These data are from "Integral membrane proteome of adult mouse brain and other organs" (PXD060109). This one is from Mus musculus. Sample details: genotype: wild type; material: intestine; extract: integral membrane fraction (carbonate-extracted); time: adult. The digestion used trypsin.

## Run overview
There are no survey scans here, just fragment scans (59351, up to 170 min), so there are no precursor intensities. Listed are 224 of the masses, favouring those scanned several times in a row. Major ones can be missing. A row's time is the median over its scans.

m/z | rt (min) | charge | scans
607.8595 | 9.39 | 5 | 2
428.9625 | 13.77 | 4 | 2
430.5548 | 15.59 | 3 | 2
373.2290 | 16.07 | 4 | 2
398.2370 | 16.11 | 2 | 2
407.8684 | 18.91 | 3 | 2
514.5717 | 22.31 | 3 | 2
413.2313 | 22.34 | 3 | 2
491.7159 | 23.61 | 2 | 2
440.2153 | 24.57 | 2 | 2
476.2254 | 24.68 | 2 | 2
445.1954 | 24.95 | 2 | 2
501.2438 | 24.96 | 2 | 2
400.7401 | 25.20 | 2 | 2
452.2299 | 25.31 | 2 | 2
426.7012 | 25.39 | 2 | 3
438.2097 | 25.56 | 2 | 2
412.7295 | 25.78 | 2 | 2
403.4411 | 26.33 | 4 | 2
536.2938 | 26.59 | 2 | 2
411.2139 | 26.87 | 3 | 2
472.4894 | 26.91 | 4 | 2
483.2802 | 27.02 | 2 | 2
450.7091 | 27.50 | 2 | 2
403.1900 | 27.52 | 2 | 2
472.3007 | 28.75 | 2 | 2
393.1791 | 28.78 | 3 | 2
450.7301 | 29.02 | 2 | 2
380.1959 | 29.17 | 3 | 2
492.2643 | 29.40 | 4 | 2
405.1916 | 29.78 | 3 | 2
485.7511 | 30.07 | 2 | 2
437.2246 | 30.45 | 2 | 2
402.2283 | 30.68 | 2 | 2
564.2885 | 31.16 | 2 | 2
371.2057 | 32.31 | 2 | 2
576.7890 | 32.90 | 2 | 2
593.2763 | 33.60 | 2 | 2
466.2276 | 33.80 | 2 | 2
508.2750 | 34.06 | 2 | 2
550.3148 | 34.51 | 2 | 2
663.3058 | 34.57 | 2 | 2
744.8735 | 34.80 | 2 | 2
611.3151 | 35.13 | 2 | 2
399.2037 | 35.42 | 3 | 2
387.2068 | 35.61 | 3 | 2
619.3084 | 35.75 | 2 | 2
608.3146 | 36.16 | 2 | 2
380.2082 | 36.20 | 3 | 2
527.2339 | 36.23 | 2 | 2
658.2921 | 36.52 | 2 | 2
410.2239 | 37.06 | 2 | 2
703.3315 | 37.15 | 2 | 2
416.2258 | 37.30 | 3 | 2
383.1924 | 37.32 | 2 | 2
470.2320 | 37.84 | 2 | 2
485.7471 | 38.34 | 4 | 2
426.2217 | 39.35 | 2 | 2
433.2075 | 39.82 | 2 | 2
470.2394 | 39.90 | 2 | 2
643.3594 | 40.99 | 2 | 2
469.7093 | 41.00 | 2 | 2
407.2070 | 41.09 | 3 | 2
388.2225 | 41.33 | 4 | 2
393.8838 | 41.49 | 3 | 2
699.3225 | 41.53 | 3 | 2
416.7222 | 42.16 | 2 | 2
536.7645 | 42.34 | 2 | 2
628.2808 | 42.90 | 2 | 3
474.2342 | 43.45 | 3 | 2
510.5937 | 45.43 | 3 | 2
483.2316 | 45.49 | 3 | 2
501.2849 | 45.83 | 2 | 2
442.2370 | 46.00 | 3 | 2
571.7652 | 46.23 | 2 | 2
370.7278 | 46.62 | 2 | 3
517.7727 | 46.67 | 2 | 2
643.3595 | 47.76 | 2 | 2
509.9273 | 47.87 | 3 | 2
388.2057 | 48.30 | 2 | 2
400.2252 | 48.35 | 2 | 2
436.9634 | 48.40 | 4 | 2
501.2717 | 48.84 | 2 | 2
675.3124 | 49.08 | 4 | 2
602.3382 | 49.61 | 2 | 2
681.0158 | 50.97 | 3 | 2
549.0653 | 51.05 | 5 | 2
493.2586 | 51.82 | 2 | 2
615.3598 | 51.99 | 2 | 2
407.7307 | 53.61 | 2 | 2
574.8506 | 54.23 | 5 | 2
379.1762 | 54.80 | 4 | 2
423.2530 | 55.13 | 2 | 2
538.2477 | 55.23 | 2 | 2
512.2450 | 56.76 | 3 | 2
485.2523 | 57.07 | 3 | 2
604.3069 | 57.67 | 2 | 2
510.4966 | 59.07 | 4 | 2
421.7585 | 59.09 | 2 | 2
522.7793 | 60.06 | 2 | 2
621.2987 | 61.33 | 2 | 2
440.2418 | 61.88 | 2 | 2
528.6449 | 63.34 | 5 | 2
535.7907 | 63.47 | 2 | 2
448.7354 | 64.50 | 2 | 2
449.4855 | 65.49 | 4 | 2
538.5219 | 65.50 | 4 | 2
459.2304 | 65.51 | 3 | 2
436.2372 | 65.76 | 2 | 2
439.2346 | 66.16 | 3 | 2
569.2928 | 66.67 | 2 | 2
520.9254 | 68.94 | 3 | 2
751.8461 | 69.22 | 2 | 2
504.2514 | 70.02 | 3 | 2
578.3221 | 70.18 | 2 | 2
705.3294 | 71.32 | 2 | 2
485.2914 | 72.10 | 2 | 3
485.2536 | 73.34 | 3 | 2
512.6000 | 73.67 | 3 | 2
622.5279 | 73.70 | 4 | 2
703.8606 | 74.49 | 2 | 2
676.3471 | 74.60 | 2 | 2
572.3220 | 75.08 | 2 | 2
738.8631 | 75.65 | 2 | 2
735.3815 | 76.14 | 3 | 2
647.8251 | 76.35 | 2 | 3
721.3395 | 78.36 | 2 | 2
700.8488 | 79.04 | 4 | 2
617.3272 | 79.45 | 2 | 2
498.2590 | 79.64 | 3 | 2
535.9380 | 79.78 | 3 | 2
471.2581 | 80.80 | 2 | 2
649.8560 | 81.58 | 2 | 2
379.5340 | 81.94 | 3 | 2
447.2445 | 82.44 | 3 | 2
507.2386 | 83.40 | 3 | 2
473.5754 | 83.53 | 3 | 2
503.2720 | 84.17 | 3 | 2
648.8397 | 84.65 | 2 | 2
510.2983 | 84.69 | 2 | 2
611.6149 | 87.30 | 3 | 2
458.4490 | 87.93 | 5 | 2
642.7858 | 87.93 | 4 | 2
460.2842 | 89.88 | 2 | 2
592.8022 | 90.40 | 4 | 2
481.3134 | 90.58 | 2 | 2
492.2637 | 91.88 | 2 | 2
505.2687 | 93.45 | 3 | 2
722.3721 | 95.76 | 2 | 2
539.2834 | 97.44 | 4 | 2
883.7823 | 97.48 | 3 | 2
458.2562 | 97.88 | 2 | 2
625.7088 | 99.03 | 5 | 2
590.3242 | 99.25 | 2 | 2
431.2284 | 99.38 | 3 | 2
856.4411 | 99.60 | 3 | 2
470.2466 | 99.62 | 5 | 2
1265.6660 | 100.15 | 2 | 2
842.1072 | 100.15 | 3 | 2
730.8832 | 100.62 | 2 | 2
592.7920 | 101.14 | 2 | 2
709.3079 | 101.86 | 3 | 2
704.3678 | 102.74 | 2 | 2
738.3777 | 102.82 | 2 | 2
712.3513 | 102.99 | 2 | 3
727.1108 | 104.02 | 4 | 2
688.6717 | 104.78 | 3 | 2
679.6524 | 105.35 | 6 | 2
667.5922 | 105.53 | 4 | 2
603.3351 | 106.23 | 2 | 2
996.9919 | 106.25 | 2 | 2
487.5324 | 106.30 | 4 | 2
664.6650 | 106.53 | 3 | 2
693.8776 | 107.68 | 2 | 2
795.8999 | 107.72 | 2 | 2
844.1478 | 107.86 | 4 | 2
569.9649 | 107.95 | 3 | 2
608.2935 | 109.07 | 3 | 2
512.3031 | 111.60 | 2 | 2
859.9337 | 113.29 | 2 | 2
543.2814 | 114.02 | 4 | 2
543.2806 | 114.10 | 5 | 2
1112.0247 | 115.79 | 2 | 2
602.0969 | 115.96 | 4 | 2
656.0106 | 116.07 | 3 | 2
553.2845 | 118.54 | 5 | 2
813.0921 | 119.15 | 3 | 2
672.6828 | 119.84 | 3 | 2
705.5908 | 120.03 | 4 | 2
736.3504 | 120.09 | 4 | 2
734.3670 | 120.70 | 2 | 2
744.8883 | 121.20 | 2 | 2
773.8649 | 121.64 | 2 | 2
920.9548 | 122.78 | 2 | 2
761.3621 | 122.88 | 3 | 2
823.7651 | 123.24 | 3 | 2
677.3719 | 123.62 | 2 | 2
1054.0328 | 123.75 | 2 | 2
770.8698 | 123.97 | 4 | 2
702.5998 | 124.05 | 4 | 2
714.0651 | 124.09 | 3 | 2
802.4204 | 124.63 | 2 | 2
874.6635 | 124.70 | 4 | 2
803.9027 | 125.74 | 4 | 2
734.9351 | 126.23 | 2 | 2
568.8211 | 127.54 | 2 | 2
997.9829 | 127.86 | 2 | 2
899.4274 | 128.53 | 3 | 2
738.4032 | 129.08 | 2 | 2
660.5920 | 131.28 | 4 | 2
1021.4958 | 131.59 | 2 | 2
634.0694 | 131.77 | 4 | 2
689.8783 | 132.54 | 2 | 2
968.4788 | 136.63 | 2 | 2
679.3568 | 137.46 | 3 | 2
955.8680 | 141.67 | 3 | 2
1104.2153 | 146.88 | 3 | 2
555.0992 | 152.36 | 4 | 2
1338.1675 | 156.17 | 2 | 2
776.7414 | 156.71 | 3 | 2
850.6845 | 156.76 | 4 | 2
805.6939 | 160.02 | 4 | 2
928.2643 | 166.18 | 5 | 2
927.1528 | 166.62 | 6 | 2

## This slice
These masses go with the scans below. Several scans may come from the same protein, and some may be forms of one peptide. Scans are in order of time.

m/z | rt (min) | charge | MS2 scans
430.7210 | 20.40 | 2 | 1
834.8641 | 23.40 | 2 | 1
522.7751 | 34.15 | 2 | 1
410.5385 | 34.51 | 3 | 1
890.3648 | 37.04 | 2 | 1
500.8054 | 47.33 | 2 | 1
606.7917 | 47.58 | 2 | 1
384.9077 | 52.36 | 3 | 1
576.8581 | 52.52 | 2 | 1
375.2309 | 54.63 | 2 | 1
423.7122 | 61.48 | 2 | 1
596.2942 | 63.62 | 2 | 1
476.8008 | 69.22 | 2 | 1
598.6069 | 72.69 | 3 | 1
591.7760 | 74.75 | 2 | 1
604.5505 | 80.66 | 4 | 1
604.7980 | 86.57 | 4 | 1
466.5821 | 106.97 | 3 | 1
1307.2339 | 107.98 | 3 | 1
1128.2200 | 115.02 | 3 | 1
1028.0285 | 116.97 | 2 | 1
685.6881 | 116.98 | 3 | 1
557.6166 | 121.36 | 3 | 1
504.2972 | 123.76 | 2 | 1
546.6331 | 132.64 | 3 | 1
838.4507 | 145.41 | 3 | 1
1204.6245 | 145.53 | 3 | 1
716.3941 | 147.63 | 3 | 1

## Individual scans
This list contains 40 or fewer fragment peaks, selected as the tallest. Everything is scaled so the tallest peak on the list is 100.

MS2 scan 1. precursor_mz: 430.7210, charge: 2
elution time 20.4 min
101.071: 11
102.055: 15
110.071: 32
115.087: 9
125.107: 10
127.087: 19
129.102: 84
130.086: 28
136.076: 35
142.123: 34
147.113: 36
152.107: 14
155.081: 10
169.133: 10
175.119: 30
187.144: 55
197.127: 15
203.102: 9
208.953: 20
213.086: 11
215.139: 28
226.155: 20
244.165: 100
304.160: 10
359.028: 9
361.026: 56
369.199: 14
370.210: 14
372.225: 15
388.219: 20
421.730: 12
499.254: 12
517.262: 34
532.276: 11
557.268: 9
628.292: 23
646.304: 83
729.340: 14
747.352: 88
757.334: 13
Leading candidate: LTEEGSPK (confident, 99%)
Source protein: Protein sel-1 homolog 1 (Sel1l, Q9Z2G6)
Peak assignments: 102.06 immonium E, 129.10 y1-H2O, 130.09 y1-NH3, 147.11 y1, 187.14 a2, 197.13 b2-H2O, 215.14 b2, 226.16 y2-H2O, 244.17 y2, 370.21 y4-H2O, 388.22 y4, 499.25 y5-H2O, 517.26 y5, 628.29 y6-H2O, 646.30 y6, 729.34 y7-H2O, 747.35 y7

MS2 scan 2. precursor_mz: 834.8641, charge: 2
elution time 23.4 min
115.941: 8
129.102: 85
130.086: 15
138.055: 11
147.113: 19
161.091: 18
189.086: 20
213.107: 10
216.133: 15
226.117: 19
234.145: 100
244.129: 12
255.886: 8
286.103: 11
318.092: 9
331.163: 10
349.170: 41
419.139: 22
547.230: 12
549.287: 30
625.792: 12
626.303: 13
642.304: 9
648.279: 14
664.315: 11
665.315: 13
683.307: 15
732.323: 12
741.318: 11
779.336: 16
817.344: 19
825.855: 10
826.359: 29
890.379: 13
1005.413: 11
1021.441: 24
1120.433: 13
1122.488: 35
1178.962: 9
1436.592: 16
Leading candidate: TSDDKTNQDDSLDSK (confident, 99%)
Source protein: Protein sel-1 homolog 1 (Sel1l, Q9Z2G6)
Peak assignments: 129.10 y1-H2O, 130.09 y1-NH3, 147.11 y1, 161.09 a2, 189.09 b2, 216.13 y2-H2O, 234.15 y2, 244.13 internal-DK, 286.10 b3-H2O, 318.09 internal-SDD, 331.16 y3-H2O, 349.17 y3, 419.14 b4, 547.23 b5, 549.29 y5, 625.79 y11++, 648.28 b6, 664.32 y6, 683.31 y12++, 779.34 y7, 825.86 prec-H2O++, 826.36 prec-NH3++, 890.38 b8, 1005.41 b9, 1021.44 y9, 1120.43 b10, 1122.49 y10

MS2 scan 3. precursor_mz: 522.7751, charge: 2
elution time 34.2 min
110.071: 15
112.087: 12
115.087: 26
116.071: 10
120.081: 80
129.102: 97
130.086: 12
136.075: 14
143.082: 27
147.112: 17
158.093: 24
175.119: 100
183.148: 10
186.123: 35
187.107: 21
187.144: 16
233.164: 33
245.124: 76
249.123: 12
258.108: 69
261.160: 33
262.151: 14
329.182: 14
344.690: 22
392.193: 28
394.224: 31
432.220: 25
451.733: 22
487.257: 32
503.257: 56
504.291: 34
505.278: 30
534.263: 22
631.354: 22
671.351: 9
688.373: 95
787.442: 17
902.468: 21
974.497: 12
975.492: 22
Leading candidate: AADVEAGGARK (tentative, 55%); alternatively AADEVAGGARK (doubtful, 15%)
Peak assignments for the first candidate: 112.09 immonium R-NH3, 115.09 a2, 129.10 y1-H2O, 130.09 y1-NH3, 143.08 b2, 147.11 y1, 258.11 b3, 344.69 y7++, 394.22 y8++, 451.73 y9++, 487.26 y10++, 671.35 y7-NH3, 688.37 y7, 787.44 y8, 902.47 y9

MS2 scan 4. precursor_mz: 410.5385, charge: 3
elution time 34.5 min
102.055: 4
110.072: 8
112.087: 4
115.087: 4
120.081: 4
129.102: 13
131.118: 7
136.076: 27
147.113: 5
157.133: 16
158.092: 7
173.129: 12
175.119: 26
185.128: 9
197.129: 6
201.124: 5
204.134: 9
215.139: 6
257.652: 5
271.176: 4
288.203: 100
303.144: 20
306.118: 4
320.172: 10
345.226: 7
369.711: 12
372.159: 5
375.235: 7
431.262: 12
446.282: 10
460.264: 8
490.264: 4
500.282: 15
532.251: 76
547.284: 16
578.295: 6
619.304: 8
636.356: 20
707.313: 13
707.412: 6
Leading candidate: QGHPNSYALSR (tentative, 60%)
Source protein: Solute carrier family 35 member E1 (Slc35e1, Q8CD26), if the peptide is right
Peak assignments: 110.07 immonium H, 112.09 immonium R-NH3, 136.08 immonium Y, 158.09 a2, 175.12 y1, 306.12 b3-NH3, 375.24 y3

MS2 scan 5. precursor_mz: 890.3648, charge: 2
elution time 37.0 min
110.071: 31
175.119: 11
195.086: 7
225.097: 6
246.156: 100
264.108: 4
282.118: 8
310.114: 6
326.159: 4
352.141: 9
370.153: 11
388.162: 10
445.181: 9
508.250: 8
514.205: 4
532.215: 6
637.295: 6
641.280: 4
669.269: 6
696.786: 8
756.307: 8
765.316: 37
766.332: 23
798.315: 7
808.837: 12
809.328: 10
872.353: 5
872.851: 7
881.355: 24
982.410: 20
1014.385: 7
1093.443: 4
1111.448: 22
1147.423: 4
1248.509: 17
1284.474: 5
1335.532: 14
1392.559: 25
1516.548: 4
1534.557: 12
Leading candidate: none found

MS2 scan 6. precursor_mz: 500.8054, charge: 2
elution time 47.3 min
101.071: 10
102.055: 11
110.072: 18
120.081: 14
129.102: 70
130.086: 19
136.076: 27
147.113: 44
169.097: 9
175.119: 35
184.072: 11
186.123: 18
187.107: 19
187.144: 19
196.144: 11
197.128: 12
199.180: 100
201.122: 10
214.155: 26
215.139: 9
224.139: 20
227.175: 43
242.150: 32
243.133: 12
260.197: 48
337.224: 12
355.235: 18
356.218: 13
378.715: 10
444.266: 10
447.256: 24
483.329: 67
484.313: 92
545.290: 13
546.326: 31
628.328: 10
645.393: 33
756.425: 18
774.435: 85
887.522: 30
Leading candidate: LLT(+27.99)KEQLK (fairly confident, 85%)
Source protein: Serpin H1 (Serpinh1, P19324)
Peak assignments: 101.07 immonium Q, 102.06 immonium E, 129.10 y1-H2O, 130.09 y1-NH3, 147.11 y1, 199.18 a2, 214.16 internal-QL-CO, 215.14 internal-LT(+27.99)-CO, 227.18 b2, 242.15 internal-QL, 243.13 internal-LT(+27.99), 260.20 y2, 356.22 b3, 378.72 y6-H2O++, 444.27 y7++, 484.31 b4, 645.39 y5, 756.43 y6-H2O, 774.44 y6, 887.52 y7

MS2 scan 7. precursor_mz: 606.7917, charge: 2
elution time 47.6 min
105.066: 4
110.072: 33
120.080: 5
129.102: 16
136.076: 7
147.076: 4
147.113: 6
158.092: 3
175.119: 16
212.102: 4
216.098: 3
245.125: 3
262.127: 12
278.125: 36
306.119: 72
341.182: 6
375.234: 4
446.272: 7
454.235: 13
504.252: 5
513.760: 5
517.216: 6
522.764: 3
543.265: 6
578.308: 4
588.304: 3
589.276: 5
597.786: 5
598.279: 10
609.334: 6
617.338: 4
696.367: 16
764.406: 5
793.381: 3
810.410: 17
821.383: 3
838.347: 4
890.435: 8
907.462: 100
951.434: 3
Leading candidate: (-17.03)-QGHPNSYALSR (confident, 99%)
Source protein: Solute carrier family 35 member E1 (Slc35e1, Q8CD26)
Peak assignments: 110.07 immonium H, 136.08 immonium Y, 158.09 y1-NH3, 175.12 y1, 212.10 internal-PN, 245.13 y2-NH3, 278.13 a3, 306.12 b3, 375.23 y3, 446.27 y4, 454.24 y8++, 513.76 y9-H2O++, 517.22 b5, 522.76 y9++, 597.79 prec-H2O++, 598.28 prec-NH3++, 609.33 y5, 696.37 y6, 793.38 y7-NH3, 810.41 y7, 838.35 b8, 890.44 y8-NH3, 907.46 y8, 951.43 b9

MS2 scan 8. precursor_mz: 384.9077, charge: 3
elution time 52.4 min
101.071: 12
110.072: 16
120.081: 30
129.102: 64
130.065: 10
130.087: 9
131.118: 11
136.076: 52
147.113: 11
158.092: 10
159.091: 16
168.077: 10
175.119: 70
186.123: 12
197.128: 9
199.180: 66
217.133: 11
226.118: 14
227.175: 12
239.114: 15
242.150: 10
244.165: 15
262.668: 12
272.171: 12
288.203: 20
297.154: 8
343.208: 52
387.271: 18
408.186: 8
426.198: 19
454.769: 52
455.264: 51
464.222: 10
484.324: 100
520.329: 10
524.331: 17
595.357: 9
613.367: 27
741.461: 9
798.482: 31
Leading candidate: LLQGKEPVIR (confident, 99%)
Source protein: Lipase maturation factor 2 (Lmf2, Q8C3X8)
Peak assignments: 101.07 immonium Q, 158.09 y1-NH3, 175.12 y1, 186.12 internal-GK, 197.13 internal-PV, 199.18 a2, 227.18 b2, 242.15 internal-LQ, 288.20 y2, 387.27 y3, 454.77 y8-H2O++, 455.26 y8-NH3++, 484.32 y4, 595.36 y5-H2O, 613.37 y5, 741.46 y6, 798.48 y7

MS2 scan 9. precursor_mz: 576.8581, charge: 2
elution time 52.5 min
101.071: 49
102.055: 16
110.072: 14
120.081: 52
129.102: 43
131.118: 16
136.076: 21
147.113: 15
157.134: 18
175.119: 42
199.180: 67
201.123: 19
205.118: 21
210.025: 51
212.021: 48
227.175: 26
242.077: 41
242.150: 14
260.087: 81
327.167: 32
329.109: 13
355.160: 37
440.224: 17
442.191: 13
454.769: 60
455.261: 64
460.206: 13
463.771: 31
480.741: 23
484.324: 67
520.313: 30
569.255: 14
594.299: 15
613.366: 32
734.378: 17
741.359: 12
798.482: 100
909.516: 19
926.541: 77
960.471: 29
Same neutral mass as scan 8, in a different charge state and at about the same time. Shared peaks include scan 8's b2, y1, y4, y5 and y7.
Leading candidate: LLQGKEPVIR (confident, 99%)
Source protein: Lipase maturation factor 2 (Lmf2, Q8C3X8)
Peak assignments: 101.07 immonium Q, 102.06 immonium E, 175.12 y1, 199.18 a2, 227.18 b2, 242.15 internal-LQ, 454.77 y8-H2O++, 455.26 y8-NH3++, 463.77 y8++, 484.32 y4, 520.31 y9++, 613.37 y5, 798.48 y7, 909.52 y8-NH3, 926.54 y8

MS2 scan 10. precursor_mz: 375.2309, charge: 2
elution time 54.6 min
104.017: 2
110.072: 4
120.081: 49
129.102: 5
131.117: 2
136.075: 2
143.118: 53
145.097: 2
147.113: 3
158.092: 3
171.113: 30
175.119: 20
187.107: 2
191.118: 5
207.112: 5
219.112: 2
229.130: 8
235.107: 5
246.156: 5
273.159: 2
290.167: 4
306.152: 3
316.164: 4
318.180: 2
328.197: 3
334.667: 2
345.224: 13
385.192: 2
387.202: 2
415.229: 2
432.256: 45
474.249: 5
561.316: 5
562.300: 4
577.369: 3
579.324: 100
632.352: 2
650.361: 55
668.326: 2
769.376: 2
Leading candidate: ATAVFIK (tentative, 55%)
Source protein: Vasoactive intestinal polypeptide receptor 1 (Vipr1, P97751), if the peptide is right
Peak assignments: 120.08 immonium F, 129.10 y1-H2O, 145.10 a2, 147.11 y1, 577.37 y5

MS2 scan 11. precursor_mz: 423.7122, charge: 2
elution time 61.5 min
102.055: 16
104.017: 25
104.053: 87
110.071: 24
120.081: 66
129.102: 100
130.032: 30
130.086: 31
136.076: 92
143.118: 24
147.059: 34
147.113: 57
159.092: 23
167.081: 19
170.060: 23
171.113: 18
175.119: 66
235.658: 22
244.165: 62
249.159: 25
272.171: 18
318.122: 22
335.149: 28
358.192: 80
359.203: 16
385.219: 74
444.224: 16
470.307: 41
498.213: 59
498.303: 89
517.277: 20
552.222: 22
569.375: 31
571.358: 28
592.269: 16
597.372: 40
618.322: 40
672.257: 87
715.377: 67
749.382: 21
Leading candidate: MPTSWPK (confident, 98%)
Source protein: Lipase maturation factor 2 (Lmf2, Q8C3X8)
Peak assignments: 104.05 immonium M, 129.10 y1-H2O, 130.09 y1-NH3, 147.11 y1, 159.09 immonium W, 244.17 y2, 358.19 y6++, 517.28 y4, 618.32 y5, 715.38 y6

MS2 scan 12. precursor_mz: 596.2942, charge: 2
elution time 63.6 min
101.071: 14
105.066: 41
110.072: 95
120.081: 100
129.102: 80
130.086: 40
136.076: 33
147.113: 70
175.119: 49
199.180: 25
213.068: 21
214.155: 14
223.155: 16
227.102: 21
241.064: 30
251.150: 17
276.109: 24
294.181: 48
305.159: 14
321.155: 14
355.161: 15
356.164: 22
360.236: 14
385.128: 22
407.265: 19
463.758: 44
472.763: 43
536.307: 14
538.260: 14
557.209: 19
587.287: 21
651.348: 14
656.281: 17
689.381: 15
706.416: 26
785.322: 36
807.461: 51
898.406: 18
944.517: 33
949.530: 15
Leading candidate: SC(+57.02)HTAVELFK (confident, 99%)
Source protein: Protein sel-1 homolog 1 (Sel1l, Q9Z2G6)
Peak assignments: 110.07 immonium H, 120.08 immonium F, 129.10 y1-H2O, 130.09 y1-NH3, 147.11 y1, 294.18 y2, 385.13 b3, 407.27 y3, 463.76 y8-H2O++, 472.76 y8++, 536.31 y4, 557.21 b5, 587.29 prec-H2O++, 656.28 b6, 689.38 y6-NH3, 706.42 y6, 785.32 b7, 807.46 y7, 898.41 b8, 944.52 y8

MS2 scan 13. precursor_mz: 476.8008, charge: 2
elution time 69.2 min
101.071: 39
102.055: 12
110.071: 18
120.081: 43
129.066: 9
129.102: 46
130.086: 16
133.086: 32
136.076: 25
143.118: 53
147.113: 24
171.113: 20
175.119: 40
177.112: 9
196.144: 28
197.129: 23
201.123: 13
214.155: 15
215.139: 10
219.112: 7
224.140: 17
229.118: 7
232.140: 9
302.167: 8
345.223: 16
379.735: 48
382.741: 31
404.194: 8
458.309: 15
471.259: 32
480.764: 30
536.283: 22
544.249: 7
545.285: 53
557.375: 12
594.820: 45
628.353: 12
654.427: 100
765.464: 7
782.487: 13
Leading candidate: AVQPVLLGR (confident, 99%)
Source protein: Cystic fibrosis transmembrane conductance regulator (Cftr, P26361)
Peak assignments: 101.07 immonium Q, 143.12 a2, 171.11 b2, 175.12 y1, 232.14 y2, 345.22 y3, 458.31 y4, 557.38 y5, 654.43 y6, 765.46 y7-NH3, 782.49 y7

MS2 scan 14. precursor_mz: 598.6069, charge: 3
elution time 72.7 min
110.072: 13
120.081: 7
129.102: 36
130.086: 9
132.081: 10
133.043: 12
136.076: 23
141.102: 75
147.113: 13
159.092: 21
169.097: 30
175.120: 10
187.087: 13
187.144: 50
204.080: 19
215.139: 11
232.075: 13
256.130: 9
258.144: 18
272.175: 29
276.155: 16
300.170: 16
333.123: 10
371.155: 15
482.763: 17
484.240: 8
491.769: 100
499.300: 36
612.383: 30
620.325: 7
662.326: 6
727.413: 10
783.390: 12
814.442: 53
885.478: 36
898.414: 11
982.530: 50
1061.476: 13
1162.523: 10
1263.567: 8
Leading candidate: LWC(+57.02)ATTYDYKTDEK (confident, 99%)
Source protein: Protein sel-1 homolog 1 (Sel1l, Q9Z2G6)
Peak assignments: 129.10 y1-H2O, 130.09 y1-NH3, 133.04 immonium C(cam), 136.08 immonium Y, 147.11 y1, 159.09 immonium W, 187.09 y3-H2O++, 258.14 y2-H2O, 272.18 a2, 276.16 y2, 300.17 b2, 333.12 internal-C(+57.02)AT, 620.33 y5, 783.39 y6, 898.41 y7, 1061.48 y8, 1162.52 y9, 1263.57 y10
Probably co-isolated: TIPASDLPQVR, 2+, precursor 598.84. Ions: 175.12 y1, 215.14 b2, 499.30 y4, 612.38 y5, 727.41 y6, 814.44 y7, 885.48 y8, 982.53 y9

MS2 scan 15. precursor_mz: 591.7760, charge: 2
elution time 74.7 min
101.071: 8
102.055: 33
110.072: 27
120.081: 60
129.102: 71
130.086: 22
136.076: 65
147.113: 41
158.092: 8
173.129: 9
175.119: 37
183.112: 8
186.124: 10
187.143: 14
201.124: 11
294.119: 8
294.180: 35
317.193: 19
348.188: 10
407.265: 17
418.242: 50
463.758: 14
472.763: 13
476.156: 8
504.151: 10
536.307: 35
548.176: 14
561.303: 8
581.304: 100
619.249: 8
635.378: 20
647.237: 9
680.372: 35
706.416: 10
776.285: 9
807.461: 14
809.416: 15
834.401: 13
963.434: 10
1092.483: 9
Relative to scan 12, the neutral mass is about 9.04 Da lighter. Shared peaks include scan 12's y1, y2, y3, y4, y6, y7 and y8++. Shifted by that mass: that scan's b5 to 548.18, b7 to 776.29.
Leading candidate: SC(+47.98)HTAVELFK (fairly confident, 90%)
Source protein: Protein sel-1 homolog 1 (Sel1l, Q9Z2G6)
Peak assignments: 102.06 immonium E, 110.07 immonium H, 120.08 immonium F, 129.10 y1-H2O, 130.09 y1-NH3, 147.11 y1, 294.18 y2, 407.27 y3, 463.76 y8-H2O++, 472.76 y8++, 536.31 y4, 548.18 b5, 635.38 y5, 706.42 y6, 776.29 b7, 807.46 y7

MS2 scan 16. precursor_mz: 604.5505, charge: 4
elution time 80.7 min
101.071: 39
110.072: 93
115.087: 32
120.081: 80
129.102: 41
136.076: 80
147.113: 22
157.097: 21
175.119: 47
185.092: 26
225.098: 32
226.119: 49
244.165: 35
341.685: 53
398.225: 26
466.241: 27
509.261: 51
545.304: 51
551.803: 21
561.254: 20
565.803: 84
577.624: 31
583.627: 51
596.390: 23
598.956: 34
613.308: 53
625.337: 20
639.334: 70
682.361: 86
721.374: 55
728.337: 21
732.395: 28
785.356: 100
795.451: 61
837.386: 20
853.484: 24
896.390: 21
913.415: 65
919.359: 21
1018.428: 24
Leading candidate: SPVEKPHNGALFPQQGDFQYR (confident, 99%)
Source protein: Solute carrier family 35 member E1 (Slc35e1, Q8CD26)
Peak assignments: 101.07 immonium Q, 110.07 immonium H, 120.08 immonium F, 136.08 immonium Y, 157.10 a2, 175.12 y1, 185.09 b2, 226.12 internal-PQ, 466.24 y3, 509.26 b10++, 561.25 y9-NH3++, 565.80 b11++, 613.31 y4, 639.33 b12++, 728.34 y5, 785.36 y6, 896.39 y7-NH3, 913.42 y7

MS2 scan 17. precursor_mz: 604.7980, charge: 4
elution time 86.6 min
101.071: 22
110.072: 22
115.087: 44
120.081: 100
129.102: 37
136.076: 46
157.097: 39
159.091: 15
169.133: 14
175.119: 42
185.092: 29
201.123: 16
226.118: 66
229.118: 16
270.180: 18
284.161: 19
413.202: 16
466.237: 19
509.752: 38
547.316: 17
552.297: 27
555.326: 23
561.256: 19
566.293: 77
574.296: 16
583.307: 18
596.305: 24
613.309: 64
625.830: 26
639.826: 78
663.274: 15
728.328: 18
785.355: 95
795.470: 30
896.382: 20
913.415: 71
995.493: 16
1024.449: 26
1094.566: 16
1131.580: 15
Compared with scan 16, this peptide measures about 0.99 Da heavier. The peaks in common include scan 16's b2, y1, y3, y4, y5, y6 and y7. Shifted by that mass, divided by the ion's charge: that scan's b10++ to 509.75, b11++ to 566.29, b12++ to 639.83.
Leading candidate: SPVEKPHN(+0.98)GALFPQQGDFQYR (fairly confident, 90%)
Source protein: Solute carrier family 35 member E1 (Slc35e1, Q8CD26)
Peak assignments: 101.07 immonium Q, 110.07 immonium H, 120.08 immonium F, 136.08 immonium Y, 157.10 a2, 175.12 y1, 185.09 b2, 201.12 internal-VE-CO, 226.12 internal-PQ, 229.12 internal-VE, 284.16 b3, 413.20 b4, 466.24 y3, 509.75 b10++, 561.26 y9-NH3++, 566.29 b11++, 613.31 y4, 639.83 b12++, 728.33 y5, 785.36 y6, 896.38 y7-NH3, 913.42 y7, 1024.45 y8-NH3, 1131.58 b11

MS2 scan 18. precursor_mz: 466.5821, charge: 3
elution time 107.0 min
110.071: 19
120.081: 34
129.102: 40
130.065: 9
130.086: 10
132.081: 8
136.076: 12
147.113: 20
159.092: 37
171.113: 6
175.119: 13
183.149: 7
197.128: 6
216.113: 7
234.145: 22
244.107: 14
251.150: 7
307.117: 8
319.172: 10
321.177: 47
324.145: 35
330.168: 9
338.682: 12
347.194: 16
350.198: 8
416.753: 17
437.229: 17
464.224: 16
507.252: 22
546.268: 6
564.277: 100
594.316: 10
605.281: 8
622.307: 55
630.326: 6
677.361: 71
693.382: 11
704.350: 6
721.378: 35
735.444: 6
Leading candidate: WHLQGVLGWSSK (confident, 99%)
Source protein: Vasoactive intestinal polypeptide receptor 1 (Vipr1, P97751)
Peak assignments: 110.07 immonium H, 129.10 y1-H2O, 130.09 y1-NH3, 147.11 y1, 159.09 immonium W, 171.11 internal-LG, 216.11 internal-GW-CO, 234.15 y2, 244.11 internal-GW, 251.15 internal-HL, 321.18 y3, 324.15 b2, 437.23 b3, 507.25 y4, 546.27 y5-H2O, 564.28 y5, 594.32 a5, 605.28 b5-NH3, 622.31 b5, 677.36 y6, 693.38 a6, 704.35 b6-NH3, 721.38 b6

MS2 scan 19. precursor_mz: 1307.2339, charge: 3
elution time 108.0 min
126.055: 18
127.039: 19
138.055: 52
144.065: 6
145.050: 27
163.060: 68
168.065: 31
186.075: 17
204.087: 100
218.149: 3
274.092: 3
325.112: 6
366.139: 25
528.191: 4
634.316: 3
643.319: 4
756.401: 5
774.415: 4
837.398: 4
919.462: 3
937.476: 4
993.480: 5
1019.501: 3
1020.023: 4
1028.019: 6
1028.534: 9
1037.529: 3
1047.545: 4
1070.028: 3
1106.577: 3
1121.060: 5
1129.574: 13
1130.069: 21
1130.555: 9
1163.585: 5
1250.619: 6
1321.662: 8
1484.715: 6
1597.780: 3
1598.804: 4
Leading candidate: GQTGLGFLYASGLGVN(+1864.63)SSQAK (fairly confident, 90%)
Source protein: Protein sel-1 homolog 1 (Sel1l, Q9Z2G6)
Peak assignments: 138.06 oxonium HexNAc fragment, 144.07 oxonium HexNAc fragment, 168.07 oxonium HexNAc-2H2O, 186.08 oxonium HexNAc-H2O, 204.09 oxonium HexNAc, 218.15 y2, 366.14 oxonium HexHexNAc, 528.19 oxonium Hex2HexNAc, 634.32 y6, 643.32 b7-H2O, 756.40 b8-H2O, 774.42 b8, 919.46 b9-H2O, 937.48 b9, 1028.02 Y0++, 1047.55 y11, 1129.57 Y1++, 1130.07 Y1++ isotope, 1598.80 y16

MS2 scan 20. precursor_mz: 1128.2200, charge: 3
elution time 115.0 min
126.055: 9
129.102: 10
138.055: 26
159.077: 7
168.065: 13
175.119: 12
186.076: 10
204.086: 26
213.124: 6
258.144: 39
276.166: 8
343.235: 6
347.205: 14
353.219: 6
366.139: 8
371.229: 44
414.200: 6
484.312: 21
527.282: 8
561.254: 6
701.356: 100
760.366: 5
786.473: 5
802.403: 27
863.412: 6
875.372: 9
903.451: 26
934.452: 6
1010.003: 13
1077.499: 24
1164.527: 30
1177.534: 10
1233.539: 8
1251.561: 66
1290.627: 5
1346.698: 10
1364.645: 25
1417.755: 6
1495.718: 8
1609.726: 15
Leading candidate: SAVLISSKPGC(+57.02)FVAGADINMLSSC(+71.04)TTPQEATR (fairly confident, 90%)
Source protein: Trifunctional enzyme subunit alpha, mitochondrial (Hadha, Q8BMS1)
Peak assignments: 159.08 b2, 175.12 y1, 258.14 b3, 276.17 y2, 343.24 a4, 347.21 y3, 353.22 b4-H2O, 371.23 b4, 414.20 internal-ADIN, 484.31 b5, 701.36 y6, 786.47 b8, 802.40 y7, 903.45 y8, 1010.00 b20++, 1077.50 y9, 1164.53 y10, 1251.56 y11, 1364.65 y12, 1417.76 b14, 1609.73 y14

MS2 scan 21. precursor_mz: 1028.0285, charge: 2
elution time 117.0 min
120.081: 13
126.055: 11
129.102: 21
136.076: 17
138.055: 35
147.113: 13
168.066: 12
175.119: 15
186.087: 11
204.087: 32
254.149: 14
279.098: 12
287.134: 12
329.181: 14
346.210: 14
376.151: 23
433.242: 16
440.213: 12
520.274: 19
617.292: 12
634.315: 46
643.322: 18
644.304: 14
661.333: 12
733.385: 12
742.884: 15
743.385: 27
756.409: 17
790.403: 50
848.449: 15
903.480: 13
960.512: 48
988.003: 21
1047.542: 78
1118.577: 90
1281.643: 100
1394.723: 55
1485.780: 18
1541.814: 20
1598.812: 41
Leading candidate: GQTGLGFLYASGLGVNSSQAK (confident, 99%)
Source protein: Protein sel-1 homolog 1 (Sel1l, Q9Z2G6)
Peak assignments: 120.08 immonium F, 129.10 y1-H2O, 136.08 immonium Y, 147.11 y1, 186.09 b2, 287.13 b3, 329.18 y3-NH3, 346.21 y3, 433.24 y4, 440.21 b5-NH3, 520.27 y5, 617.29 y6-NH3, 634.32 y6, 643.32 b7-H2O, 644.30 b7-NH3, 661.33 b7, 733.39 y7, 756.41 b8-H2O, 790.40 y8, 903.48 y9, 960.51 y10, 1047.54 y11, 1118.58 y12, 1281.64 y13, 1394.72 y14, 1541.81 y15, 1598.81 y16

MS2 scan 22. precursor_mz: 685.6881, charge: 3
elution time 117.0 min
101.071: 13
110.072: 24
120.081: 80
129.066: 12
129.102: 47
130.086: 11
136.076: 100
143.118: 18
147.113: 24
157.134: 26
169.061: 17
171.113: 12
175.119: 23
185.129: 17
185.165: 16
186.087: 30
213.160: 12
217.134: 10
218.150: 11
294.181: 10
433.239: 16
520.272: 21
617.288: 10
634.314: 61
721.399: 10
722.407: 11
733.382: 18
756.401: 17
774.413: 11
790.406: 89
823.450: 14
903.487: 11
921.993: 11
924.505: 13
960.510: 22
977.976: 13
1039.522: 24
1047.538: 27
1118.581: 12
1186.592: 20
The same neutral mass as scan 21, at another charge and at about the same time. The peaks in common include scan 21's y5, y6, y7, y8, y9, y10, y11 and y12.
Leading candidate: GQTGLGFLYASGLGVNSSQAK (confident, 99%)
Source protein: Protein sel-1 homolog 1 (Sel1l, Q9Z2G6)
Peak assignments: 101.07 immonium Q, 120.08 immonium F, 129.10 y1-H2O, 130.09 y1-NH3, 136.08 immonium Y, 143.12 internal-GL-CO, 147.11 y1, 169.06 b2-NH3, 171.11 internal-GL, 186.09 b2, 218.15 y2, 433.24 y4, 520.27 y5, 617.29 y6-NH3, 634.31 y6, 733.38 y7, 756.40 b8-H2O, 774.41 b8, 790.41 y8, 903.49 y9, 960.51 y10, 1047.54 y11, 1118.58 y12

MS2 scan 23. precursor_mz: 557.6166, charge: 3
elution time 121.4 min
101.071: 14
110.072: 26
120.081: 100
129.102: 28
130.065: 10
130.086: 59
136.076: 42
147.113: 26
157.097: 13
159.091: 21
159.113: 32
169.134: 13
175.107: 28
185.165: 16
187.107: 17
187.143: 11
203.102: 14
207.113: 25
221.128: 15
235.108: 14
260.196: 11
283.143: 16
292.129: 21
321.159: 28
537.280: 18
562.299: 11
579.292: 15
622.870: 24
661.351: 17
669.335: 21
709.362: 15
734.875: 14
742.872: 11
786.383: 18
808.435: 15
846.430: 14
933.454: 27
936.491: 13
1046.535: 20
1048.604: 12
Leading candidate: TTFTFHQFSQWLK (confident, 99%)
Source protein: Lipase maturation factor 2 (Lmf2, Q8C3X8)
Peak assignments: 101.07 immonium Q, 110.07 immonium H, 120.08 immonium F, 129.10 y1-H2O, 130.09 y1-NH3, 147.11 y1, 159.09 immonium W, 175.11 a2, 203.10 b2, 207.11 internal-FS-CO, 235.11 internal-FS, 260.20 y2, 537.28 y8++, 734.88 y11++, 808.44 y6, 936.49 y7

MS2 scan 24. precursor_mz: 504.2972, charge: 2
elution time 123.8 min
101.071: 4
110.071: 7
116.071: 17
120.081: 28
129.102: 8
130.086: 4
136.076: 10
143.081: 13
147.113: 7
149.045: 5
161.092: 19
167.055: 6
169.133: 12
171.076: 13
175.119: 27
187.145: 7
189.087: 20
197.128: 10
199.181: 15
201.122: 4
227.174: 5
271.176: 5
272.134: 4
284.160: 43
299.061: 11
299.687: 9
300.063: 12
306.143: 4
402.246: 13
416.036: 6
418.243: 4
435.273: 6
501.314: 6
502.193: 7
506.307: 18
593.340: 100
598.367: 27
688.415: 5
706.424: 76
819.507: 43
Leading candidate: STLLSAFLR (confident, 99%)
Source protein: Cystic fibrosis transmembrane conductance regulator (Cftr, P26361)
Peak assignments: 120.08 immonium F, 161.09 a2, 171.08 b2-H2O, 175.12 y1, 189.09 b2, 199.18 internal-LL-CO, 201.12 internal-LS, 227.17 internal-LL, 271.18 y2-NH3, 284.16 b3-H2O, 306.14 internal-SAF, 418.24 y3-NH3, 435.27 y3, 506.31 y4, 593.34 y5, 688.42 y6-H2O, 706.42 y6, 819.51 y7

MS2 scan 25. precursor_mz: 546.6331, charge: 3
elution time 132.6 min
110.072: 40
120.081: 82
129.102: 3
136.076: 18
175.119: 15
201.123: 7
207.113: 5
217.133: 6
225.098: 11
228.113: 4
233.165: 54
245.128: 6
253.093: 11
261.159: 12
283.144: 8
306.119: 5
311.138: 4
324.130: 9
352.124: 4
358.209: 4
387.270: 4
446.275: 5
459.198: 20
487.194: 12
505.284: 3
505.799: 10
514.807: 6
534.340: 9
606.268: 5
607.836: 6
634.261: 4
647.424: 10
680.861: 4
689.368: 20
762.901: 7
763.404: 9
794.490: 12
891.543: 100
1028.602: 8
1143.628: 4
Leading candidate: LFYADHPFIFLVR (confident, 99%)
Source protein: Serpin H1 (Serpinh1, P19324)
Peak assignments: 110.07 immonium H, 120.08 immonium F, 136.08 immonium Y, 175.12 y1, 217.13 internal-PF-CO, 225.10 internal-DH-CO, 233.17 a2, 245.13 internal-PF, 253.09 internal-DH, 261.16 b2, 283.14 internal-FY-CO, 311.14 internal-FY, 324.13 internal-ADH, 358.21 internal-PFI, 387.27 y3, 446.28 y7++, 487.19 internal-YADH, 514.81 y8++, 534.34 y4, 607.84 y10++, 647.42 y5, 680.86 y11-NH3++, 689.37 y11++, 762.90 y12++, 763.40 y12++ isotope, 794.49 y6, 891.54 y7, 1028.60 y8, 1143.63 y9

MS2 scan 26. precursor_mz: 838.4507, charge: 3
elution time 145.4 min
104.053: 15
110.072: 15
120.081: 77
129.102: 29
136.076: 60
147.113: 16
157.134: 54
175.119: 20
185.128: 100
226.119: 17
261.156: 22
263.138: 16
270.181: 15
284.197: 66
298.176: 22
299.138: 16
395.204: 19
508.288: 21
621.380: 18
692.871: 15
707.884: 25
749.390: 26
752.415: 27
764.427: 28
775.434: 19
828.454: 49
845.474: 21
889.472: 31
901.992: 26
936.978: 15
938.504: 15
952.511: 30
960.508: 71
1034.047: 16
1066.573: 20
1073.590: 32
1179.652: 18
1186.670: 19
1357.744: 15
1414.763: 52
Leading candidate: ALVYYTFGALGGNLIAHMILGYR (confident, 99%)
Source protein: Protein sel-1 homolog 1 (Sel1l, Q9Z2G6)
Peak assignments: 104.05 immonium M, 110.07 immonium H, 120.08 immonium F, 136.08 immonium Y, 157.13 a2, 175.12 y1, 185.13 b2, 263.14 internal-VY, 284.20 b3, 395.20 y3, 508.29 y4, 707.88 y13++, 752.42 y6, 764.43 y14++, 828.45 y16++, 889.47 y7, 901.99 y17++, 952.51 y18++, 960.51 y8, 1034.05 y19++, 1073.59 y9, 1186.67 y10, 1357.74 y12, 1414.76 y13

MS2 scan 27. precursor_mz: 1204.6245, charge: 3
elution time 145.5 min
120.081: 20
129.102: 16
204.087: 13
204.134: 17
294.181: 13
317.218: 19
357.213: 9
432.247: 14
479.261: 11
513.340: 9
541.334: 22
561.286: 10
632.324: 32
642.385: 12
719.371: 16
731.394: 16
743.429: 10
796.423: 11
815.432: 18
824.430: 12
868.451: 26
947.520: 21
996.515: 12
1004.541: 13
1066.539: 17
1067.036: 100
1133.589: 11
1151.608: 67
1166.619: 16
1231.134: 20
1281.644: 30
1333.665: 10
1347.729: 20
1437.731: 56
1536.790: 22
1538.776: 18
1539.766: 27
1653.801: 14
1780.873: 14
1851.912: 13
Leading candidate: KLDALTTGFGFPVGAATLADEVGVDVAQHVAEDLGK (confident, 99%)
Source protein: Trifunctional enzyme subunit alpha, mitochondrial (Hadha, Q8BMS1)
Peak assignments: 120.08 immonium F, 129.10 y1-H2O, 204.13 y2, 317.22 y3, 357.21 b3, 432.25 y4, 513.34 a5, 541.33 b5, 561.29 y5, 632.32 y6, 642.39 b6, 719.37 y14++, 731.39 y7, 743.43 b7, 815.43 b17-H2O++, 868.45 y8, 947.52 b9, 996.52 y9, 1004.54 b10, 1133.59 b11-H2O, 1151.61 b11, 1166.62 y11, 1231.13 y25++, 1281.64 y12, 1347.73 b13, 1437.73 y14, 1536.79 y15, 1780.87 y17, 1851.91 y18

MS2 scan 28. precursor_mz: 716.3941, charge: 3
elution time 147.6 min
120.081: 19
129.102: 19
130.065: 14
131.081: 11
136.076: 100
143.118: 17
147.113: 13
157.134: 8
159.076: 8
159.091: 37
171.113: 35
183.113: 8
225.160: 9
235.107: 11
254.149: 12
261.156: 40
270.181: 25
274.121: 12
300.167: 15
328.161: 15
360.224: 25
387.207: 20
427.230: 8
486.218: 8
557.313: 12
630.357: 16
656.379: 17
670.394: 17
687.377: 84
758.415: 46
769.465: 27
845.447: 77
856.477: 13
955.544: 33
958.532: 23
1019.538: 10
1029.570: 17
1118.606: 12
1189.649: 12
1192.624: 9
Leading candidate: VAVLC(+57.02)LLWYALSAGGNVVNK (confident, 99%)
Source protein: Solute carrier family 35 member E1 (Slc35e1, Q8CD26)
Peak assignments: 129.10 y1-H2O, 131.08 y2++, 136.08 immonium Y, 143.12 a2, 147.11 y1, 159.08 internal-SA, 159.09 immonium W, 171.11 b2, 235.11 internal-YA, 261.16 y2, 270.18 b3, 274.12 internal-LC(+57.02), 328.16 internal-GGNV, 360.22 y3, 387.21 internal-LC(+57.02)L, 427.23 internal-NVVN, 630.36 y6, 656.38 b6, 687.38 y7, 758.42 y8, 769.47 b7, 845.45 y9, 955.54 b8, 958.53 y10, 1029.57 y11, 1118.61 b9, 1189.65 b10, 1192.62 y12

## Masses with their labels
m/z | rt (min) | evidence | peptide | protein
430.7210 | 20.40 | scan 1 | LTEEGSPK | Sel1l
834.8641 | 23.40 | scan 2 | TSDDKTNQDDSLDSK | Sel1l
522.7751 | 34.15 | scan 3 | AADVEAGGARK (uncertain) | -
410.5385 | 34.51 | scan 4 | QGHPNSYALSR (uncertain) | Slc35e1, if the peptide is right
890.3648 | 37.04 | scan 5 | unknown | -
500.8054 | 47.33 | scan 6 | LLT(+27.99)KEQLK | Serpinh1
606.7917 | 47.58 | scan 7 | (-17.03)-QGHPNSYALSR | Slc35e1
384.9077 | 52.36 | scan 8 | LLQGKEPVIR | Lmf2
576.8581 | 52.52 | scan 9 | LLQGKEPVIR | Lmf2
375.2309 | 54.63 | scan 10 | ATAVFIK (uncertain) | Vipr1, if the peptide is right
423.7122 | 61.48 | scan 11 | MPTSWPK | Lmf2
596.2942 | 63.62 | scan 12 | SC(+57.02)HTAVELFK | Sel1l
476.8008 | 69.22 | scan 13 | AVQPVLLGR | Cftr
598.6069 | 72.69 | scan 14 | LWC(+57.02)ATTYDYKTDEK | Sel1l
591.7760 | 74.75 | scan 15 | SC(+47.98)HTAVELFK | Sel1l
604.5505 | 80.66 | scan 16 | SPVEKPHNGALFPQQGDFQYR | Slc35e1
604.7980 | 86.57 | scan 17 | SPVEKPHN(+0.98)GALFPQQGDFQYR | Slc35e1
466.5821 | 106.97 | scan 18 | WHLQGVLGWSSK | Vipr1
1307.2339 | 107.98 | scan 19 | GQTGLGFLYASGLGVN(+1864.63)SSQAK | Sel1l
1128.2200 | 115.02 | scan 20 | SAVLISSKPGC(+57.02)FVAGADINMLSSC(+71.04)TTPQEATR | Hadha
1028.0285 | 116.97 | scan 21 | GQTGLGFLYASGLGVNSSQAK | Sel1l
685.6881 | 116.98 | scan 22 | GQTGLGFLYASGLGVNSSQAK | Sel1l
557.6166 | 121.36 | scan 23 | TTFTFHQFSQWLK | Lmf2
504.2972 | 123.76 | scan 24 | STLLSAFLR | Cftr
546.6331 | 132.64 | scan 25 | LFYADHPFIFLVR | Serpinh1
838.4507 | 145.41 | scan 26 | ALVYYTFGALGGNLIAHMILGYR | Sel1l
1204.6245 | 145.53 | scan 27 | KLDALTTGFGFPVGAATLADEVGVDVAQHVAEDLGK | Hadha
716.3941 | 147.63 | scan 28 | VAVLC(+57.02)LLWYALSAGGNVVNK | Slc35e1

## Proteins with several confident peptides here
- Scans 1, 2, 12, 14, 15, 19, 21, 22 and 26: 6 peptides of Protein sel-1 homolog 1 (Sel1l, Q9Z2G6). These scans cover residues 23-37, 147-160, 245-296 and 534-543 of its 790 residues.
- Scans 6 and 25: 2 peptides of Serpin H1 (Serpinh1, P19324). These scans cover residues 283-290 and 380-392 of its 417 residues.
- Scans 7, 16, 17 and 28: 3 peptides of Solute carrier family 35 member E1 (Slc35e1, Q8CD26). These scans cover residues 30-49, 363-383 and 396-406 of its 409 residues. Scan 4 may belong here too.
- Scans 8, 9, 11 and 23: 3 peptides of Lipase maturation factor 2 (Lmf2, Q8C3X8). These scans cover residues 302-308, 349-361 and 528-537 of its 702 residues.
- Scans 13 and 24: 2 peptides of Cystic fibrosis transmembrane conductance regulator (Cftr, P26361). These scans cover residues 96-104 and 1247-1255 of its 1476 residues.
- Scans 20 and 27: 2 peptides of Trifunctional enzyme subunit alpha, mitochondrial (Hadha, Q8BMS1). These scans cover residues 87-118 and 570-605 of its 763 residues.